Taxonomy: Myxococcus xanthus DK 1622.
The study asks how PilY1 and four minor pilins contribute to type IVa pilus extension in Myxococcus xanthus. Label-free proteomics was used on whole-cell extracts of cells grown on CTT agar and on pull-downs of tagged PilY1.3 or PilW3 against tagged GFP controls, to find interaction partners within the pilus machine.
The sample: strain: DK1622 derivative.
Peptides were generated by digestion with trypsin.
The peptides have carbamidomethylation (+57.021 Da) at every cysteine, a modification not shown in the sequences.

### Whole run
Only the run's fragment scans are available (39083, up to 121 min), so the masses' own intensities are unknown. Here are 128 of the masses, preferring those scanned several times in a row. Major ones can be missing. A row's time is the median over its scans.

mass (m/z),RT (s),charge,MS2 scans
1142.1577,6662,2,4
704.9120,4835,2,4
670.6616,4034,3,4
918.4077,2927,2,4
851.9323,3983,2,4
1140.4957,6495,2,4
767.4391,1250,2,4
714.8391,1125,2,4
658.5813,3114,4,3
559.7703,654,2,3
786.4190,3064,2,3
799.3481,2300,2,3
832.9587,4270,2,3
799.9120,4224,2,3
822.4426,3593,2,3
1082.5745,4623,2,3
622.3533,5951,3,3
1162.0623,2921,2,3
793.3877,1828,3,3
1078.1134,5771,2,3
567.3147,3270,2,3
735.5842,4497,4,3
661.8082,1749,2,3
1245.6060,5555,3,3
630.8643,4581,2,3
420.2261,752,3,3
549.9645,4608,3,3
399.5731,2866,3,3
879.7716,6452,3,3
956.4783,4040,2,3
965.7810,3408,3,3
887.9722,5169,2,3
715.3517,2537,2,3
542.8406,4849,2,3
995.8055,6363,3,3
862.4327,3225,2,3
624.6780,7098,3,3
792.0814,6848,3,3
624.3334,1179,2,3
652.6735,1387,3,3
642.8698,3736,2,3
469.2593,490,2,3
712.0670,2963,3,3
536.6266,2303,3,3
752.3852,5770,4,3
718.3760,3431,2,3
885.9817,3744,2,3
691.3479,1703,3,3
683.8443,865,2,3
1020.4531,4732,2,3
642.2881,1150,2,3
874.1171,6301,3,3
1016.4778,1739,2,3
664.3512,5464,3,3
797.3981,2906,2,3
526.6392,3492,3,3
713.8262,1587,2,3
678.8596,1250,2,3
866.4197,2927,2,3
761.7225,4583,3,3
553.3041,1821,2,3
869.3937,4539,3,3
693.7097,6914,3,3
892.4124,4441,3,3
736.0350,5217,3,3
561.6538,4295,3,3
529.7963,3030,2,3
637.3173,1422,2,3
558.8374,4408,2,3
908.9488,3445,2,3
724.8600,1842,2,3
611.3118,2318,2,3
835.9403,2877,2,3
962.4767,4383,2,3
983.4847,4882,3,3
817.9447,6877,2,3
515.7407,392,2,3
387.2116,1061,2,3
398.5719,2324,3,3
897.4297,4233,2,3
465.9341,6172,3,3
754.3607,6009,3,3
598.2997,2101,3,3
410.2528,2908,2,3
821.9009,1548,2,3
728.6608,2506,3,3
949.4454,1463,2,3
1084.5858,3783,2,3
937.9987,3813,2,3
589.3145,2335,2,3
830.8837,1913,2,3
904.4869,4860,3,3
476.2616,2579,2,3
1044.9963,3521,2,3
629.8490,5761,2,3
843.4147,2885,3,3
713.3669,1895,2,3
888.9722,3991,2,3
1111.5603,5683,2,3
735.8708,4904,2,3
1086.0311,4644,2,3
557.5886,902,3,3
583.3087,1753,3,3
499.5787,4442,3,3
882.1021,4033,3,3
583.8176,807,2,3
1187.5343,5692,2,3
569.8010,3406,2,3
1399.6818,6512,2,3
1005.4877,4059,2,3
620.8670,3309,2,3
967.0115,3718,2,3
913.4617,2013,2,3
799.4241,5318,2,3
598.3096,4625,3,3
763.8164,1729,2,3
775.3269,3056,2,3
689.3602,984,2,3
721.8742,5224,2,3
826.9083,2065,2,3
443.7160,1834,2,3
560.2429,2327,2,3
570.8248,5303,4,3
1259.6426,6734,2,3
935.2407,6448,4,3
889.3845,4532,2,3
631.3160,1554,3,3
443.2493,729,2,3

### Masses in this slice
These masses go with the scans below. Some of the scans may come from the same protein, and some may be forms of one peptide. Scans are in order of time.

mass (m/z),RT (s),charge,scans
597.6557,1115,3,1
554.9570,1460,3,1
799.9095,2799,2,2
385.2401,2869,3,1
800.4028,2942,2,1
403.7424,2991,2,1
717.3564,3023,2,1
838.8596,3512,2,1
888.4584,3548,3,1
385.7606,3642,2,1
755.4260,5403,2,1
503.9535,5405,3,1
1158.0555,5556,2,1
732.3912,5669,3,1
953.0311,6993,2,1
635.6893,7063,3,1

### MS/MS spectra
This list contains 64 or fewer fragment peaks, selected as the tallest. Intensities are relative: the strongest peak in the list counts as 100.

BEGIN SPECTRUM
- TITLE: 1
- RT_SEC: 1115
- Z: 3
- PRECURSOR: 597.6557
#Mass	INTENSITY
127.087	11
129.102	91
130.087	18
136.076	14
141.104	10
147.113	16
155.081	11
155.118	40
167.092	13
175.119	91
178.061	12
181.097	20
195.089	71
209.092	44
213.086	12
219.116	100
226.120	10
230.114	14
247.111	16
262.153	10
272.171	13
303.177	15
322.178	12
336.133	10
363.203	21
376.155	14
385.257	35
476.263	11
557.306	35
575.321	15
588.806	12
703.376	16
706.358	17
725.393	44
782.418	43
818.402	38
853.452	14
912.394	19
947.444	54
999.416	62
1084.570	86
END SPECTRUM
Fragment ions:
* 175.119 = y(1) +R
* 272.171 = y(2) +P
* 385.257 = y(3) +L
* 557.306 = y(5) +GD
* 725.393 = y(7) +PA
* 363.203 = y(7)++
* 782.418 = y(8) +G
* 853.452 = y(9) +A
* 226.120 = int(AGP)
Likeliest peptide: KTKPGSGPGQAGPAGDLPR
Est. probability: 90%
From: Transcriptional regulator, MarR family (MXAN_6486, Q1CYB5)

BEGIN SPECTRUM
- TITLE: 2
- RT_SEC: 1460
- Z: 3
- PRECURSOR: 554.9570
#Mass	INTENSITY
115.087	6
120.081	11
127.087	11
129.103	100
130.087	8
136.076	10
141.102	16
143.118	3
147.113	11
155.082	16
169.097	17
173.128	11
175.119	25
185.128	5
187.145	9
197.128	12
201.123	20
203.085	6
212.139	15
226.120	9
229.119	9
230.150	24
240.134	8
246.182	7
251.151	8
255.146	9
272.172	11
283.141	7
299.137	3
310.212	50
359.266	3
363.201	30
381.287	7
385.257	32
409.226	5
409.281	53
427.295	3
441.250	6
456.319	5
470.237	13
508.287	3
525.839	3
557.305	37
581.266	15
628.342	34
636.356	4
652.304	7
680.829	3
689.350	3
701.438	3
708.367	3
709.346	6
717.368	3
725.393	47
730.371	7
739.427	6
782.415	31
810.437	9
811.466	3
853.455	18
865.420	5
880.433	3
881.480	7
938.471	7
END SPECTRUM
Against scan 1, this peptide measures about 128.10 Da lighter. Recurring here: that scan's y(1), y(2), y(3), y(5), y(7), y(7)++, y(8) and y(9).
Fragment ions:
* 175.119 = y(1) +R
* 272.172 = y(2) +P
* 385.257 = y(3) +L
* 557.305 = y(5) +GD
* 628.342 = y(6) +A
* 725.393 = y(7) +P
* 363.201 = y(7)++
* 782.415 = y(8) +G
* 853.455 = y(9) +A
* 717.368 = y(16)++
* 230.150 = b(2) +TK
* 938.471 = b(11)
* 255.146 = y(2)-NH3
* 708.367 = y(7)-NH3
* 212.139 = b(2)-H2O
* 226.120 = int(AGP)
* 283.141 = int(PGQ)
* 299.137 = int(PGSG)
Likeliest peptide: TKPGSGPGQAGPAGDLPR
Est. probability: 99%
From: Transcriptional regulator, MarR family (MXAN_6486, Q1CYB5)

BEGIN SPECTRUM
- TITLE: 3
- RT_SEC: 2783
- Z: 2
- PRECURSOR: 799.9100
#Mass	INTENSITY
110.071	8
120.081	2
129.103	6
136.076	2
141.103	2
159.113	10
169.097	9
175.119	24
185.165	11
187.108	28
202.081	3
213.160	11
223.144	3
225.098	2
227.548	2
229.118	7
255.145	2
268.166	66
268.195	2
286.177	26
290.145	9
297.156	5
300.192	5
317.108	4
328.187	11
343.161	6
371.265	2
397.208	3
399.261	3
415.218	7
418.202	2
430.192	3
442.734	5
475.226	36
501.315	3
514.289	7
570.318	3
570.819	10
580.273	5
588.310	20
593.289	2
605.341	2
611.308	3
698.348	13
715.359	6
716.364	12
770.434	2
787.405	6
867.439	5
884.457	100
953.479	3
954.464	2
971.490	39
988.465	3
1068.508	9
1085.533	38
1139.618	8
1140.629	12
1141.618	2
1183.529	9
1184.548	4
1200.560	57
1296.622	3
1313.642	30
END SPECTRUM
Fragment ions:
* 175.119 = y(1) +R
* 290.145 = y(2) +D
* 418.202 = y(3) +Q
* 475.226 = y(4) +G
* 588.310 = y(5) +L
* 716.364 = y(6) +Q
* 787.405 = y(7) +A
* 884.457 = y(8) +P
* 442.734 = y(8)++
* 971.490 = y(9) +S
* 1085.533 = y(10) +N
* 1200.560 = y(11) +D
* 1313.642 = y(12) +L
* 187.108 = b(2) +VS
* 286.177 = b(3) +V
* 399.261 = b(4) +L
* 514.289 = b(5) +D
* 715.359 = b(7) +NS
* 867.439 = y(8)-NH3
* 953.479 = y(9)-H2O
* 954.464 = y(9)-NH3
* 1068.508 = y(10)-NH3
* 1183.529 = y(11)-NH3
* 1296.622 = y(12)-NH3
* 169.097 = b(2)-H2O
* 268.166 = b(3)-H2O
* 611.308 = b(6)-NH3
* 159.113 = a(2)
* 371.265 = a(4)
* 185.165 = int(VL-CO)
* 202.081 = int(NS)
* 213.160 = int(VL)
* 229.118 = int(LD)
* 297.156 = int(PAQ)
* 300.192 = int(SVL)
* 317.108 = int(DNS)
* 328.187 = int(VLD)
* 343.161 = int(LDN)
* 415.218 = int(SVLD)
* 430.192 = int(LDNS)
Likeliest peptide: VSVLDNSPAQLGQDR
Est. probability: 99%
From: Methyltransferase type 11 domain-containing protein (MXAN_4369, Q1D481)

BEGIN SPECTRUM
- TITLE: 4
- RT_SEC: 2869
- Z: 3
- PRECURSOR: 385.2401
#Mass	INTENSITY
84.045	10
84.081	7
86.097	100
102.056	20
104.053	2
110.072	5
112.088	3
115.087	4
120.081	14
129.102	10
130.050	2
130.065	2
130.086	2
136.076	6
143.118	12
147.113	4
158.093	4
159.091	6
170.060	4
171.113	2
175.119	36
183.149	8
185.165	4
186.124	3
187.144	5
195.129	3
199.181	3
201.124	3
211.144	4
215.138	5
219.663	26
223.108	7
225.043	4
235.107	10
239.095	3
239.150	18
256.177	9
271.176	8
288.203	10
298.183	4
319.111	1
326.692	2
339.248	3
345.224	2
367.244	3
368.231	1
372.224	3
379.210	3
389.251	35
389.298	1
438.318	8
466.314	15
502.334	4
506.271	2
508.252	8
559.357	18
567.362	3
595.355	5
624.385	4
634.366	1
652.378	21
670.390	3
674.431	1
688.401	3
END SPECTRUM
Fragment ions:
* 175.119 = y(1) +R
* 288.203 = y(2) +L
* 389.251 = y(3) +T
* 195.129 = y(3)++
* 502.334 = y(4) +L
* 559.357 = y(5) +G
* 688.401 = y(6) +E
* 256.177 = b(2) +VR
* 466.314 = b(4) +PL
* 595.355 = b(5) +E
* 298.183 = b(5)++
* 652.378 = b(6) +G
* 326.692 = b(6)++
* 158.093 = y(1)-NH3
* 271.176 = y(2)-NH3
* 372.224 = y(3)-NH3
* 186.124 = y(3)-H2O++
* 670.390 = y(6)-H2O
* 239.150 = b(2)-NH3
* 120.081 = b(2)-NH3++
* 634.366 = b(6)-H2O
* 438.318 = a(4)
* 567.362 = a(5)
* 624.385 = a(6)
* 143.118 = int(GL-CO)
* 171.113 = int(GL)
* 183.149 = int(PL-CO)
* 187.144 = int(LT-CO)
* 211.144 = int(PL)
* 215.138 = int(LT)
* 367.244 = int(RPL)
* 84.045 = immonium E-H2O
* 86.097 = immonium L/I
* 102.056 = immonium E
* 112.088 = immonium R-NH3
Likeliest peptide: VRPLEGLTLR
Est. probability: 99%
From: TonB dependent receptor (MXAN_6716, Q1CXP0)

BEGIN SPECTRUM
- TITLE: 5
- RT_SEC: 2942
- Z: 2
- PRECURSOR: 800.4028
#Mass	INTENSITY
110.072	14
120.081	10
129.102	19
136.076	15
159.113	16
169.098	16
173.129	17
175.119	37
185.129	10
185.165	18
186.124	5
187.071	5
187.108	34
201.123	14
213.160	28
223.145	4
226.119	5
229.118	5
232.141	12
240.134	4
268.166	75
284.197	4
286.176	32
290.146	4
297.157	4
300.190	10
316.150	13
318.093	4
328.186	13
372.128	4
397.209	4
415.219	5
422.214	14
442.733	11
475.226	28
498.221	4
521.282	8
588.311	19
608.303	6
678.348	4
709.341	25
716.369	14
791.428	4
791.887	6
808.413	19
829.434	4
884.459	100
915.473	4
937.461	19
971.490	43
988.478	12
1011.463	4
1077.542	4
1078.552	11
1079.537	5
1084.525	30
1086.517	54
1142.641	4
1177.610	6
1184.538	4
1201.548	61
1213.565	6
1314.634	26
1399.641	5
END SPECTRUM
Relative to scan 3, this peptide measures about 0.99 Da heavier. Shared peaks include that scan's y(1), y(2), y(4), y(5), y(6), y(8), y(8)++ and y(9). Shifted by that mass: that scan's y(10) to 1086.517, y(11) to 1201.548, y(12) to 1314.634.
Fragment ions:
* 175.119 = y(1) +R
* 290.146 = y(2) +D
* 475.226 = y(4) +GQ
* 588.311 = y(5) +L
* 716.369 = y(6) +Q
* 884.459 = y(8) +PA
* 442.733 = y(8)++
* 971.490 = y(9) +S
* 1086.517 = y(10) +N(deam)
* 1201.548 = y(11) +D
* 1314.634 = y(12) +L
* 187.108 = b(2) +VS
* 286.176 = b(3) +V
* 169.098 = b(2)-H2O
* 268.166 = b(3)-H2O
* 159.113 = a(2)
* 791.887 = precursor-NH3++
* 185.165 = int(VL-CO)
* 201.123 = int(LD-CO)
* 213.160 = int(VL)
* 229.118 = int(LD)
* 297.157 = int(PAQ)
* 300.190 = int(SVL)
* 318.093 = int(DN(deam)S)
* 328.186 = int(VLD)
* 415.219 = int(SVLD)
Likeliest peptide: VSVLDN(deam)SPAQLGQDR
Est. probability: 99%
From: Methyltransferase type 11 domain-containing protein (MXAN_4369, Q1D481)

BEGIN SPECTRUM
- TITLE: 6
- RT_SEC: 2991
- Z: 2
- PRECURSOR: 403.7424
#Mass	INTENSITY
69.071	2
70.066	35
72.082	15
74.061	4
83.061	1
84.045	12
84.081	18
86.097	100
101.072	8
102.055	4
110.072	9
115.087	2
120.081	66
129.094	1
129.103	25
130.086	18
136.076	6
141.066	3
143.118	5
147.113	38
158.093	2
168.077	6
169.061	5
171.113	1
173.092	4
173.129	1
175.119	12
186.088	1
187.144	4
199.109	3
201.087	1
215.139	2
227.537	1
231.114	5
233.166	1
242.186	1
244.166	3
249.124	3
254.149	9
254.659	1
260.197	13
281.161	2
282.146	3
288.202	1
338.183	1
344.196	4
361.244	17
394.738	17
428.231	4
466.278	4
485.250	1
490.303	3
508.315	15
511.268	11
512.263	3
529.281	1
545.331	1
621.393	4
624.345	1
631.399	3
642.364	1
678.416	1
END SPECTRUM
Fragment ions:
* 147.113 = y(1) +K
* 260.197 = y(2) +L
* 361.244 = y(3) +T
* 508.315 = y(4) +F
* 254.659 = y(4)++
* 621.393 = y(5) +I
* 678.416 = y(6) +G
* 186.088 = b(2) +QG
* 129.103 = y(1)-H2O
* 130.086 = y(1)-NH3
* 242.186 = y(2)-H2O
* 490.303 = y(4)-H2O
* 168.077 = b(2)-H2O
* 169.061 = b(2)-NH3
* 281.161 = b(3)-H2O
* 282.146 = b(3)-NH3
* 428.231 = b(4)-H2O
* 529.281 = b(5)-H2O
* 642.364 = b(6)-H2O
* 101.072 = a(1)
* 158.093 = a(2)
* 394.738 = precursor-H2O++
* 143.118 = int(GI-CO)
* 171.113 = int(GI)
* 187.144 = int(TL-CO)
* 215.139 = int(TL)
* 231.114 = int(FT-H2O)
* 249.124 = int(FT)
* 74.061 = immonium T
* 84.045 = immonium Q-NH3
* 84.081 = immonium K-NH3
* 86.097 = immonium L/I
* 120.081 = immonium F
Likeliest peptide: QGIFTLK
Est. probability: 99%
From: Methyltransferase type 11 domain-containing protein (MXAN_4369, Q1D481)

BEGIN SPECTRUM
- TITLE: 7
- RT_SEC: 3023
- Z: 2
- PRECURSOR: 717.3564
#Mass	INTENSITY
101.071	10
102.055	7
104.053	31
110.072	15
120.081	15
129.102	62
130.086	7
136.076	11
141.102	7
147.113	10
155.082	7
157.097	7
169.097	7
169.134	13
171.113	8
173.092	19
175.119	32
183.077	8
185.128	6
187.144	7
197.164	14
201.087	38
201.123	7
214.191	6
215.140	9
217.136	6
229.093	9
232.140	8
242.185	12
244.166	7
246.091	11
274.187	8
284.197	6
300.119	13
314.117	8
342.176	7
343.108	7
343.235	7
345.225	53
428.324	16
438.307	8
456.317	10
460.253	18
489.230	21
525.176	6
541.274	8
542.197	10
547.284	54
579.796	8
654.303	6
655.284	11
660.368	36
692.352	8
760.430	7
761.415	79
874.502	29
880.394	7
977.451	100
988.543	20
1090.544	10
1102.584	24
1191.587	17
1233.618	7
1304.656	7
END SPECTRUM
Fragment ions:
* 175.119 = y(1) +R
* 345.225 = y(3) +GL
* 460.253 = y(4) +N(deam)
* 547.284 = y(5) +S
* 660.368 = y(6) +I
* 761.415 = y(7) +T
* 874.502 = y(8) +L
* 988.543 = y(9) +N
* 1102.584 = y(10) +N
* 1233.618 = y(11) +M
* 1304.656 = y(12) +A
* 201.087 = b(2) +EA
* 183.077 = b(2)-H2O
* 314.117 = b(3)-H2O
* 655.284 = b(6)-H2O
* 102.055 = a(1)
* 173.092 = a(2)
* 171.113 = int(GL)
* 187.144 = int(LT-CO)
* 201.123 = int(IS)
* 215.140 = int(LT)
* 229.093 = int(NN)
* 246.091 = int(MN)
* 342.176 = int(NNL)
* 104.053 = immonium M
Likeliest peptide: EAMNNLTISN(deam)GLR
Est. probability: 99%
From: Oxidoreductase, short chain dehydrogenase/reductase family (MXAN_0915, Q1DDU7)

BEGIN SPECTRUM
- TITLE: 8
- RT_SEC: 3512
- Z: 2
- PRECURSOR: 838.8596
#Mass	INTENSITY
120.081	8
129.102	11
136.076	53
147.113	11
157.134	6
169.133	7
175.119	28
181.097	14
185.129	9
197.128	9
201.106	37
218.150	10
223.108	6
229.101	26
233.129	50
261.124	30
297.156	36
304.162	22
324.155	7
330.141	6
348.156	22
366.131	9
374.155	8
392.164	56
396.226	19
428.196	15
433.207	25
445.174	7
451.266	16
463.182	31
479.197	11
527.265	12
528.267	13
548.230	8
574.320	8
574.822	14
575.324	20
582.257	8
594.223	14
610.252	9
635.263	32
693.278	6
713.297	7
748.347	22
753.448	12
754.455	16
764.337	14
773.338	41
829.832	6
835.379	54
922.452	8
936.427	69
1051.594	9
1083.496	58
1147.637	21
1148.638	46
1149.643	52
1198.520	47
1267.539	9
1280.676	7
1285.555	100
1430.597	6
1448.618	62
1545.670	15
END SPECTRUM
Fragment ions:
* 175.119 = y(1) +R
* 304.162 = y(2) +E
* 433.207 = y(3) +E
* 548.230 = y(4) +D
* 635.263 = y(5) +S
* 748.347 = y(6) +L
* 835.379 = y(7) +S
* 936.427 = y(8) +T
* 1083.496 = y(9) +F
* 1198.520 = y(10) +D
* 1285.555 = y(11) +S
* 1448.618 = y(12) +Y
* 1545.670 = y(13) +P
* 773.338 = y(13)++
* 229.101 = b(2) +MP
* 392.164 = b(3) +Y
* 479.197 = b(4) +S
* 594.223 = b(5) +D
* 1267.539 = y(11)-H2O
* 1430.597 = y(12)-H2O
* 764.337 = y(13)-H2O++
* 374.155 = b(3)-H2O
* 201.106 = a(2)
* 233.129 = int(PY-CO)
* 261.124 = int(PY)
* 348.156 = int(PYS)
* 366.131 = int(YSD)
* 463.182 = int(PYSD)
* 610.252 = int(PYSDF)
* 120.081 = immonium F
* 136.076 = immonium Y
Likeliest peptide: MPYSDFTSLSDEER
Est. probability: 99%
From: Methyltransferase type 11 domain-containing protein (MXAN_4369, Q1D481)
Probably co-isolated: VPAQMPPEAPPELVAK, charge 2, m/z 837.45; its peaks: y(1) 147.113, b(2) 197.128, y(2) 218.150, b(4) 396.226, b(5) 527.265, y(7) 753.448, y(11) 1147.637

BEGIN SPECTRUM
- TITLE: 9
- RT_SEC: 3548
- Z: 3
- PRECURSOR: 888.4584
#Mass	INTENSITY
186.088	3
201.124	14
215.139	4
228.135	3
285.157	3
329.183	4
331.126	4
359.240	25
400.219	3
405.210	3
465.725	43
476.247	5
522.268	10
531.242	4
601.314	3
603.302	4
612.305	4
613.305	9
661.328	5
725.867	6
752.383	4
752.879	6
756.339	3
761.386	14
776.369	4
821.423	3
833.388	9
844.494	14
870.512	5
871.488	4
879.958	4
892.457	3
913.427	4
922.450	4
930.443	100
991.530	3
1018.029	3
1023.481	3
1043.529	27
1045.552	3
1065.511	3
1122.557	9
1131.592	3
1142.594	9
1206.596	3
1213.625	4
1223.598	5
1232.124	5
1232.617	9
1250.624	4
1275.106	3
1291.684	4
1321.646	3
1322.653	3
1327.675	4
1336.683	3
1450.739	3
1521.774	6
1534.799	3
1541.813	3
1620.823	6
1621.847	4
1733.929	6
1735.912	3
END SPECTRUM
Fragment ions:
* 405.210 = y(3) +TER
* 476.247 = y(4) +A
* 613.305 = y(5) +H
* 776.369 = y(6) +Y
* 833.388 = y(7) +G
* 930.443 = y(8) +P
* 465.725 = y(8)++
* 1043.529 = y(9) +L
* 522.268 = y(9)++
* 1142.594 = y(10) +V
* 1213.625 = y(11) +A
* 1327.675 = y(12) +N
* 1541.813 = y(14) +TL
* 1131.592 = y(21)++
* 1232.124 = y(23)++ +SN
* 201.124 = b(2) +TV
* 531.242 = b(5) +SNE
* 1023.481 = b(10)
* 1122.557 = b(11) +V
* 1223.598 = b(12) +T
* 612.305 = b(12)++
* 1336.683 = b(13) +L
* 1450.739 = b(14) +N
* 725.867 = b(14)++
* 1521.774 = b(15) +A
* 761.386 = b(15)++
* 1620.823 = b(16) +V
* 1733.929 = b(17) +L
* 913.427 = y(8)-NH3
* 603.302 = b(12)-H2O++
* 752.383 = b(15)-H2O++
* 752.879 = b(15)-NH3++
* 186.088 = int(NA)
* 215.139 = int(TL)
* 228.135 = int(LN)
* 285.157 = int(NAV)
* 329.183 = int(TLN)
* 331.126 = int(SNE)
* 400.219 = int(TLNA)
* 1232.617 = y(23)++ M+1
Likeliest peptide: TVSNEVAQHGVTLNAVLPGYHATER
Est. probability: 99%
From: Oxidoreductase, short chain dehydrogenase/reductase family (MXAN_0915, Q1DDU7)

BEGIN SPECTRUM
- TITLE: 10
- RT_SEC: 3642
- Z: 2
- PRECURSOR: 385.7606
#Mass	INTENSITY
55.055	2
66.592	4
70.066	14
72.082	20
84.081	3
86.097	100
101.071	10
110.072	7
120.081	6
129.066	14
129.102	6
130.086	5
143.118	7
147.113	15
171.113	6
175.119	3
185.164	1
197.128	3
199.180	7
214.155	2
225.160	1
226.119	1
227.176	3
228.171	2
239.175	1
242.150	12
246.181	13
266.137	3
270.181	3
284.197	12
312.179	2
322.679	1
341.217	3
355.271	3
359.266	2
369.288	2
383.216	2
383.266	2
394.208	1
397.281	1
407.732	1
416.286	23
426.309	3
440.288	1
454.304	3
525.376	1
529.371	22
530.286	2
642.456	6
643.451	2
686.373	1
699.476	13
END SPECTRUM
Fragment ions:
* 147.113 = y(1) +K
* 246.181 = y(2) +V
* 359.266 = y(3) +L
* 416.286 = y(4) +G
* 529.371 = y(5) +L
* 642.456 = y(6) +L
* 699.476 = y(7) +G
* 129.066 = b(2) +AG
* 242.150 = b(3) +L
* 129.102 = y(1)-H2O
* 130.086 = y(1)-NH3
* 228.171 = y(2)-H2O
* 101.071 = a(2)
* 214.155 = a(3)
* 143.118 = int(GL-CO)
* 171.113 = int(GL)
* 199.180 = int(LL-CO)
* 227.176 = int(LL)
* 270.181 = int(GLV)
* 284.197 = int(GLL)
* 341.217 = int(GLLG)
* 383.266 = int(LGLV)
* 397.281 = int(LLGL)
* 72.082 = immonium V
* 84.081 = immonium K-NH3
* 86.097 = immonium L/I
Likeliest peptide: AGLLGLVK
Est. probability: 99%
From: Oxidoreductase, short chain dehydrogenase/reductase family (MXAN_0915, Q1DDU7)

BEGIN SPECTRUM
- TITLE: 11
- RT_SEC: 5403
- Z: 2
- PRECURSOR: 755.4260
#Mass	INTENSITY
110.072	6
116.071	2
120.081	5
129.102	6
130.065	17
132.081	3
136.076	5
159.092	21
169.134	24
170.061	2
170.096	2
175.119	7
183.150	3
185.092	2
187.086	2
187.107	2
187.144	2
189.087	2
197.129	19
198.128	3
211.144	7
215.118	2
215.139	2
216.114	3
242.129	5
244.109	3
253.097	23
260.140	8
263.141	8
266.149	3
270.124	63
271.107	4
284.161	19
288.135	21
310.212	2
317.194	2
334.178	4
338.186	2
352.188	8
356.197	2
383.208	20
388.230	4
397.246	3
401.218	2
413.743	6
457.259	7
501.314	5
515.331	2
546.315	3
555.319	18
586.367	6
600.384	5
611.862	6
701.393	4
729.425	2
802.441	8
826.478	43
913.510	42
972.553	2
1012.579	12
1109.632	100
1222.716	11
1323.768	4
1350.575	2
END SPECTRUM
Fragment ions:
* 175.119 = y(1) +R
* 317.194 = y(3) +AA
* 388.230 = y(4) +A
* 501.314 = y(5) +I
* 600.384 = y(6) +V
* 729.425 = y(7) +E
* 826.478 = y(8) +P
* 413.743 = y(8)++
* 913.510 = y(9) +S
* 457.259 = y(9)++
* 1012.579 = y(10) +V
* 1109.632 = y(11) +P
* 555.319 = y(11)++
* 1222.716 = y(12) +L
* 611.862 = y(12)++
* 1323.768 = y(13) +T
* 288.135 = b(2) +WT
* 401.218 = b(3) +L
* 546.315 = y(11)-H2O++
* 270.124 = b(2)-H2O
* 383.208 = b(3)-H2O
* 260.140 = a(2)
* 169.134 = int(PV-CO)
* 183.150 = int(LP-CO)
* 185.092 = int(SP)
* 187.107 = int(VS)
* 187.144 = int(TL-CO)
* 197.129 = int(PV)
* 211.144 = int(LP)
* 215.139 = int(TL)
* 266.149 = int(PVS-H2O)
* 284.161 = int(PVS)
* 310.212 = int(LPV)
* 397.246 = int(LPVS)
* 159.092 = immonium W
Likeliest peptide: WTLPVSPEVIAAAR
Est. probability: 99%
From: Methyltransferase type 11 domain-containing protein (MXAN_4369, Q1D481)

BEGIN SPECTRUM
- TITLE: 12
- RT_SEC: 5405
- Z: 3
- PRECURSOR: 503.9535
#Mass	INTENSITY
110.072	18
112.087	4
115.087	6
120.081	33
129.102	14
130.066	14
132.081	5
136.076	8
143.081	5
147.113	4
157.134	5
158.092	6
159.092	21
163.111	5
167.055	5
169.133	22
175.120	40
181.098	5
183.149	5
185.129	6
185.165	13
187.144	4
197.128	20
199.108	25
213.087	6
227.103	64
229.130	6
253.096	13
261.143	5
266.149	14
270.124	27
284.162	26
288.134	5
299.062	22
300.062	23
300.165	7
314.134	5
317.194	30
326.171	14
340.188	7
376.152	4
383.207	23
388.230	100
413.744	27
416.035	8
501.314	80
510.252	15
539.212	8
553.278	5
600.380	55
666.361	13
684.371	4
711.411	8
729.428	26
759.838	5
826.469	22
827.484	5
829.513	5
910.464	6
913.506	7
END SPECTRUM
Same neutral mass as scan 11, at another charge and at about the same time. Recurring here: scan 11's y(3), y(4), y(5), y(6), y(7), y(8), y(8)++ and y(9).
Fragment ions:
* 175.120 = y(1) +R
* 317.194 = y(3) +AA
* 388.230 = y(4) +A
* 501.314 = y(5) +I
* 600.380 = y(6) +V
* 729.428 = y(7) +E
* 826.469 = y(8) +P
* 413.744 = y(8)++
* 913.506 = y(9) +S
* 288.134 = b(2) +WT
* 684.371 = b(6)
* 910.464 = b(8) +PE
* 158.092 = y(1)-NH3
* 229.130 = y(2)-NH3
* 300.165 = y(3)-NH3
* 711.411 = y(7)-H2O
* 270.124 = b(2)-H2O
* 383.207 = b(3)-H2O
* 666.361 = b(6)-H2O
* 115.087 = int(AA-CO)
* 143.081 = int(AA)
* 157.134 = int(IA-CO)
* 169.133 = int(PV-CO)
* 185.129 = int(IA)
* 197.128 = int(PV)
* 199.108 = int(PE-CO)
* 227.103 = int(PE)
* 266.149 = int(PVS-H2O)
* 284.162 = int(PVS)
* 314.134 = int(SPE)
* 326.171 = int(PEV)
* 510.252 = int(PVSPE)
* 112.087 = immonium R-NH3
* 159.092 = immonium W
Likeliest peptide: WTLPVSPEVIAAAR
Est. probability: 99%
From: Methyltransferase type 11 domain-containing protein (MXAN_4369, Q1D481)

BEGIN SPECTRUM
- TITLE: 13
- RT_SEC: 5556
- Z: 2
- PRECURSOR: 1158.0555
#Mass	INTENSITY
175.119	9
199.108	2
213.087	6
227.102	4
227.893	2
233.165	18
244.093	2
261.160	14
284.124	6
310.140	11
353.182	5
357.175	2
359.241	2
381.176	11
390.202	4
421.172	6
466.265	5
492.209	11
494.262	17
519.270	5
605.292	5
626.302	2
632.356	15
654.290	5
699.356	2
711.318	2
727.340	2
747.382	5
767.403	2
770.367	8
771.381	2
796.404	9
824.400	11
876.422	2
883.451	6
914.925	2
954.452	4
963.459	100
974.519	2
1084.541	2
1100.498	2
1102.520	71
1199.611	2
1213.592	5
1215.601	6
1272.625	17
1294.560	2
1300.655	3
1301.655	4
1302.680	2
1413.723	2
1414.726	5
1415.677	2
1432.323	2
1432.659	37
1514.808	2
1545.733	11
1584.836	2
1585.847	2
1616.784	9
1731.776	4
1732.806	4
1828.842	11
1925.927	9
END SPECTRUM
Fragment ions:
* 175.119 = y(1) +R
* 359.241 = y(3) +AL
* 519.270 = y(4) +C
* 632.356 = y(5) +L
* 747.382 = y(6) +D
* 876.422 = y(7) +E
* 1102.520 = y(9) +PE
* 1215.601 = y(10) +L
* 1272.625 = y(11) +G
* 1432.659 = y(12) +C
* 1545.733 = y(13) +I
* 1616.784 = y(14) +A
* 1828.842 = y(16) +PD
* 914.925 = y(16)++
* 1925.927 = y(17) +P
* 963.459 = y(17)++
* 261.160 = b(2) +IF
* 390.202 = b(3) +E
* 770.367 = b(7)
* 883.451 = b(8) +I
* 1100.498 = b(10) +CG
* 1213.592 = b(11) +L
* 954.452 = y(17)-H2O++
* 233.165 = a(2)
* 199.108 = int(EP-CO)
* 213.087 = int(PD)
* 227.102 = int(EP)
* 284.124 = int(PDA)
* 310.140 = int(PPD)
* 381.176 = int(PPDA)
* 494.262 = int(PPDAI)
* 654.290 = int(PPDAIC)
Likeliest peptide: IFEPPDAICGLPEEDLCALR
Est. probability: 99%
From: Transcriptional regulator, MarR family (MXAN_6486, Q1CYB5)

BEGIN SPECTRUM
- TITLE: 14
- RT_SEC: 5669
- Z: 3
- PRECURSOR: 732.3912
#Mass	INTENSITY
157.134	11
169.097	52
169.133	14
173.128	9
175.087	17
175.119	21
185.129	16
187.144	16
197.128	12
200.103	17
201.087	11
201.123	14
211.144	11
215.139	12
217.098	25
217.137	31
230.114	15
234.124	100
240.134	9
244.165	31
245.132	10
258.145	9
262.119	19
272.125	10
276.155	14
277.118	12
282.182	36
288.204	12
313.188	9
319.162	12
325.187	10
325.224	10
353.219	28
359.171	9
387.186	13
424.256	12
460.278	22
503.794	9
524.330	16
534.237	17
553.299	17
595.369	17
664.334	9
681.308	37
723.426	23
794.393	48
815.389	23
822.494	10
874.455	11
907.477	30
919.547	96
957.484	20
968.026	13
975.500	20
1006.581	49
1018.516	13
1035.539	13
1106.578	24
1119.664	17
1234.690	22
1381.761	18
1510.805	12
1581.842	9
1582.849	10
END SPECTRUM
Fragment ions:
* 175.119 = y(1) +R
* 288.204 = y(2) +L
* 524.330 = y(4) +HV
* 595.369 = y(5) +A
* 723.426 = y(6) +Q
* 822.494 = y(7) +V
* 919.547 = y(8) +P
* 460.278 = y(8)++
* 1006.581 = y(9) +S
* 503.794 = y(9)++
* 1119.664 = y(10) +L
* 1234.690 = y(11) +D
* 1381.761 = y(12) +F
* 1510.805 = y(13) +E
* 1581.842 = y(14) +A
* 262.119 = b(2) +NF
* 359.171 = b(3) +P
* 234.124 = a(2)
* 272.125 = int(AAE)
* 282.182 = int(PAL)
* 325.187 = int(PVQ)
* 353.219 = int(PALA)
* 424.256 = int(PALAA)
* 553.299 = int(PALAAE)
* 1582.849 = y(14) M+1
Likeliest peptide: NFPALAAEFDLSPVQAHVLR
Est. probability: 99%
From: Transcriptional regulator, MarR family (MXAN_6486, Q1CYB5)

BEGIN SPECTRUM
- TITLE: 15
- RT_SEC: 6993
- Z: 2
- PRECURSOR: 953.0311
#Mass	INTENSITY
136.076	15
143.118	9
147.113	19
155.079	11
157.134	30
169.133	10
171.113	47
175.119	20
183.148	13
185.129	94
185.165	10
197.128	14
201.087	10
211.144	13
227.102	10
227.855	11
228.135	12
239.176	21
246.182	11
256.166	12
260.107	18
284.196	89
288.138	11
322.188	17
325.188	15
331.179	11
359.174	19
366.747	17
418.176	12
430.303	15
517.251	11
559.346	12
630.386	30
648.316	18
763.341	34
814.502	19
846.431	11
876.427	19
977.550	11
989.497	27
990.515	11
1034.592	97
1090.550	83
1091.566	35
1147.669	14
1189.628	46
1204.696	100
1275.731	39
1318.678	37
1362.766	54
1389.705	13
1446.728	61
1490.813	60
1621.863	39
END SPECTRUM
Fragment ions:
* 147.113 = y(1) +K
* 246.182 = y(2) +V
* 430.303 = y(4) +AL
* 559.346 = y(5) +E
* 630.386 = y(6) +A
* 814.502 = y(8) +AI
* 1034.592 = y(10) +GY
* 1147.669 = y(11) +L
* 1204.696 = y(12) +G
* 1275.731 = y(13) +A
* 1362.766 = y(14) +S
* 1490.813 = y(16) +GA
* 1621.863 = y(17) +M
* 185.129 = b(2) +AL
* 284.196 = b(3) +V
* 1091.566 = b(12)
* 157.134 = a(2)
* 143.118 = int(GL-CO)
* 171.113 = int(GL)
* 201.087 = int(AE)
* 228.135 = int(GLG)
* 256.166 = int(AIA)
* 260.107 = int(MGA)
* 288.138 = int(VMG)
* 359.174 = int(VMGA)
* 136.076 = immonium Y
Likeliest peptide: ALVMGASAGLGYAIAEALVK
Est. probability: 99%
From: Oxidoreductase, short chain dehydrogenase/reductase family (MXAN_0915, Q1DDU7)

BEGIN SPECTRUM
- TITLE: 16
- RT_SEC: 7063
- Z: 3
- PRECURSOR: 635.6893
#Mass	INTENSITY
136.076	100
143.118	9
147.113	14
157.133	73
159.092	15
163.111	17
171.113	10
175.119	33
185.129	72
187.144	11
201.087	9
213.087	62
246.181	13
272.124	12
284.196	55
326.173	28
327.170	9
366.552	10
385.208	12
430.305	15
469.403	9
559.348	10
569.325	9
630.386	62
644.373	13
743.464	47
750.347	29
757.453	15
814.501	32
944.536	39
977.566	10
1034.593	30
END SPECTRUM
The same neutral mass as scan 15, in a different charge state. Recurring here: scan 15's b(3), y(1), y(2), y(4), y(5), y(6), y(8) and y(10).
Fragment ions:
* 147.113 = y(1) +K
* 246.181 = y(2) +V
* 430.305 = y(4) +AL
* 559.348 = y(5) +E
* 630.386 = y(6) +A
* 743.464 = y(7) +I
* 814.501 = y(8) +A
* 977.566 = y(9) +Y
* 1034.593 = y(10) +G
* 185.129 = b(2) +AL
* 284.196 = b(3) +V
* 157.133 = a(2)
* 143.118 = int(GL-CO)
* 171.113 = int(GL)
* 201.087 = int(AE)
* 272.124 = int(AEA)
* 385.208 = int(AIAE)
* 136.076 = immonium Y
Likeliest peptide: ALVMGASAGLGYAIAEALVK
Est. probability: 99%
From: Oxidoreductase, short chain dehydrogenase/reductase family (MXAN_0915, Q1DDU7)

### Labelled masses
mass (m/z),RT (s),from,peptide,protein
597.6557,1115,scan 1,KTKPGSGPGQAGPAGDLPR,"Transcriptional regulator, MarR family (Q1CYB5)"
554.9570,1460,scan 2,TKPGSGPGQAGPAGDLPR,"Transcriptional regulator, MarR family (Q1CYB5)"
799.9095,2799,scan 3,VSVLDNSPAQLGQDR,Methyltransferase type 11 domain-containing protein (Q1D481)
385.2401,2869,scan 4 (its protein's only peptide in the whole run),VRPLEGLTLR,TonB dependent receptor (Q1CXP0) (rests on one peptide)
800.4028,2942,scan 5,VSVLDN(deam)SPAQLGQDR,Methyltransferase type 11 domain-containing protein (Q1D481)
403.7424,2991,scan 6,QGIFTLK,Methyltransferase type 11 domain-containing protein (Q1D481)
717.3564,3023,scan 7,EAMNNLTISN(deam)GLR,"Oxidoreductase, short chain dehydrogenase/reductase family (Q1DDU7)"
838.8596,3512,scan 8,MPYSDFTSLSDEER,Methyltransferase type 11 domain-containing protein (Q1D481)
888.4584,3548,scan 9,TVSNEVAQHGVTLNAVLPGYHATER,"Oxidoreductase, short chain dehydrogenase/reductase family (Q1DDU7)"
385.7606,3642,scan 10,AGLLGLVK,"Oxidoreductase, short chain dehydrogenase/reductase family (Q1DDU7)"
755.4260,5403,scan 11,WTLPVSPEVIAAAR,Methyltransferase type 11 domain-containing protein (Q1D481)
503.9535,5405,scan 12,WTLPVSPEVIAAAR,Methyltransferase type 11 domain-containing protein (Q1D481)
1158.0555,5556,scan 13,IFEPPDAICGLPEEDLCALR,"Transcriptional regulator, MarR family (Q1CYB5)"
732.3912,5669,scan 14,NFPALAAEFDLSPVQAHVLR,"Transcriptional regulator, MarR family (Q1CYB5)"
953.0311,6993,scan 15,ALVMGASAGLGYAIAEALVK,"Oxidoreductase, short chain dehydrogenase/reductase family (Q1DDU7)"
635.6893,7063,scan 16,ALVMGASAGLGYAIAEALVK,"Oxidoreductase, short chain dehydrogenase/reductase family (Q1DDU7)"

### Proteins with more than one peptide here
- Scans 1, 2, 13 and 14: 4 peptides of Transcriptional regulator, MarR family (MXAN_6486, Q1CYB5). These scans cover residues 14-32, 48-67 and 134-153 of its 163 residues.
- Scans 3, 5, 6, 8, 11 and 12: 4 peptides of Methyltransferase type 11 domain-containing protein (MXAN_4369, Q1D481). These scans cover residues 25-38, 86-100, 179-185 and 188-201 of its 263 residues.
- Scans 7, 9, 10, 15 and 16: 4 peptides of Oxidoreductase, short chain dehydrogenase/reductase family (MXAN_0915, Q1DDU7). These scans cover residues 10-29 and 144-189 of its 245 residues.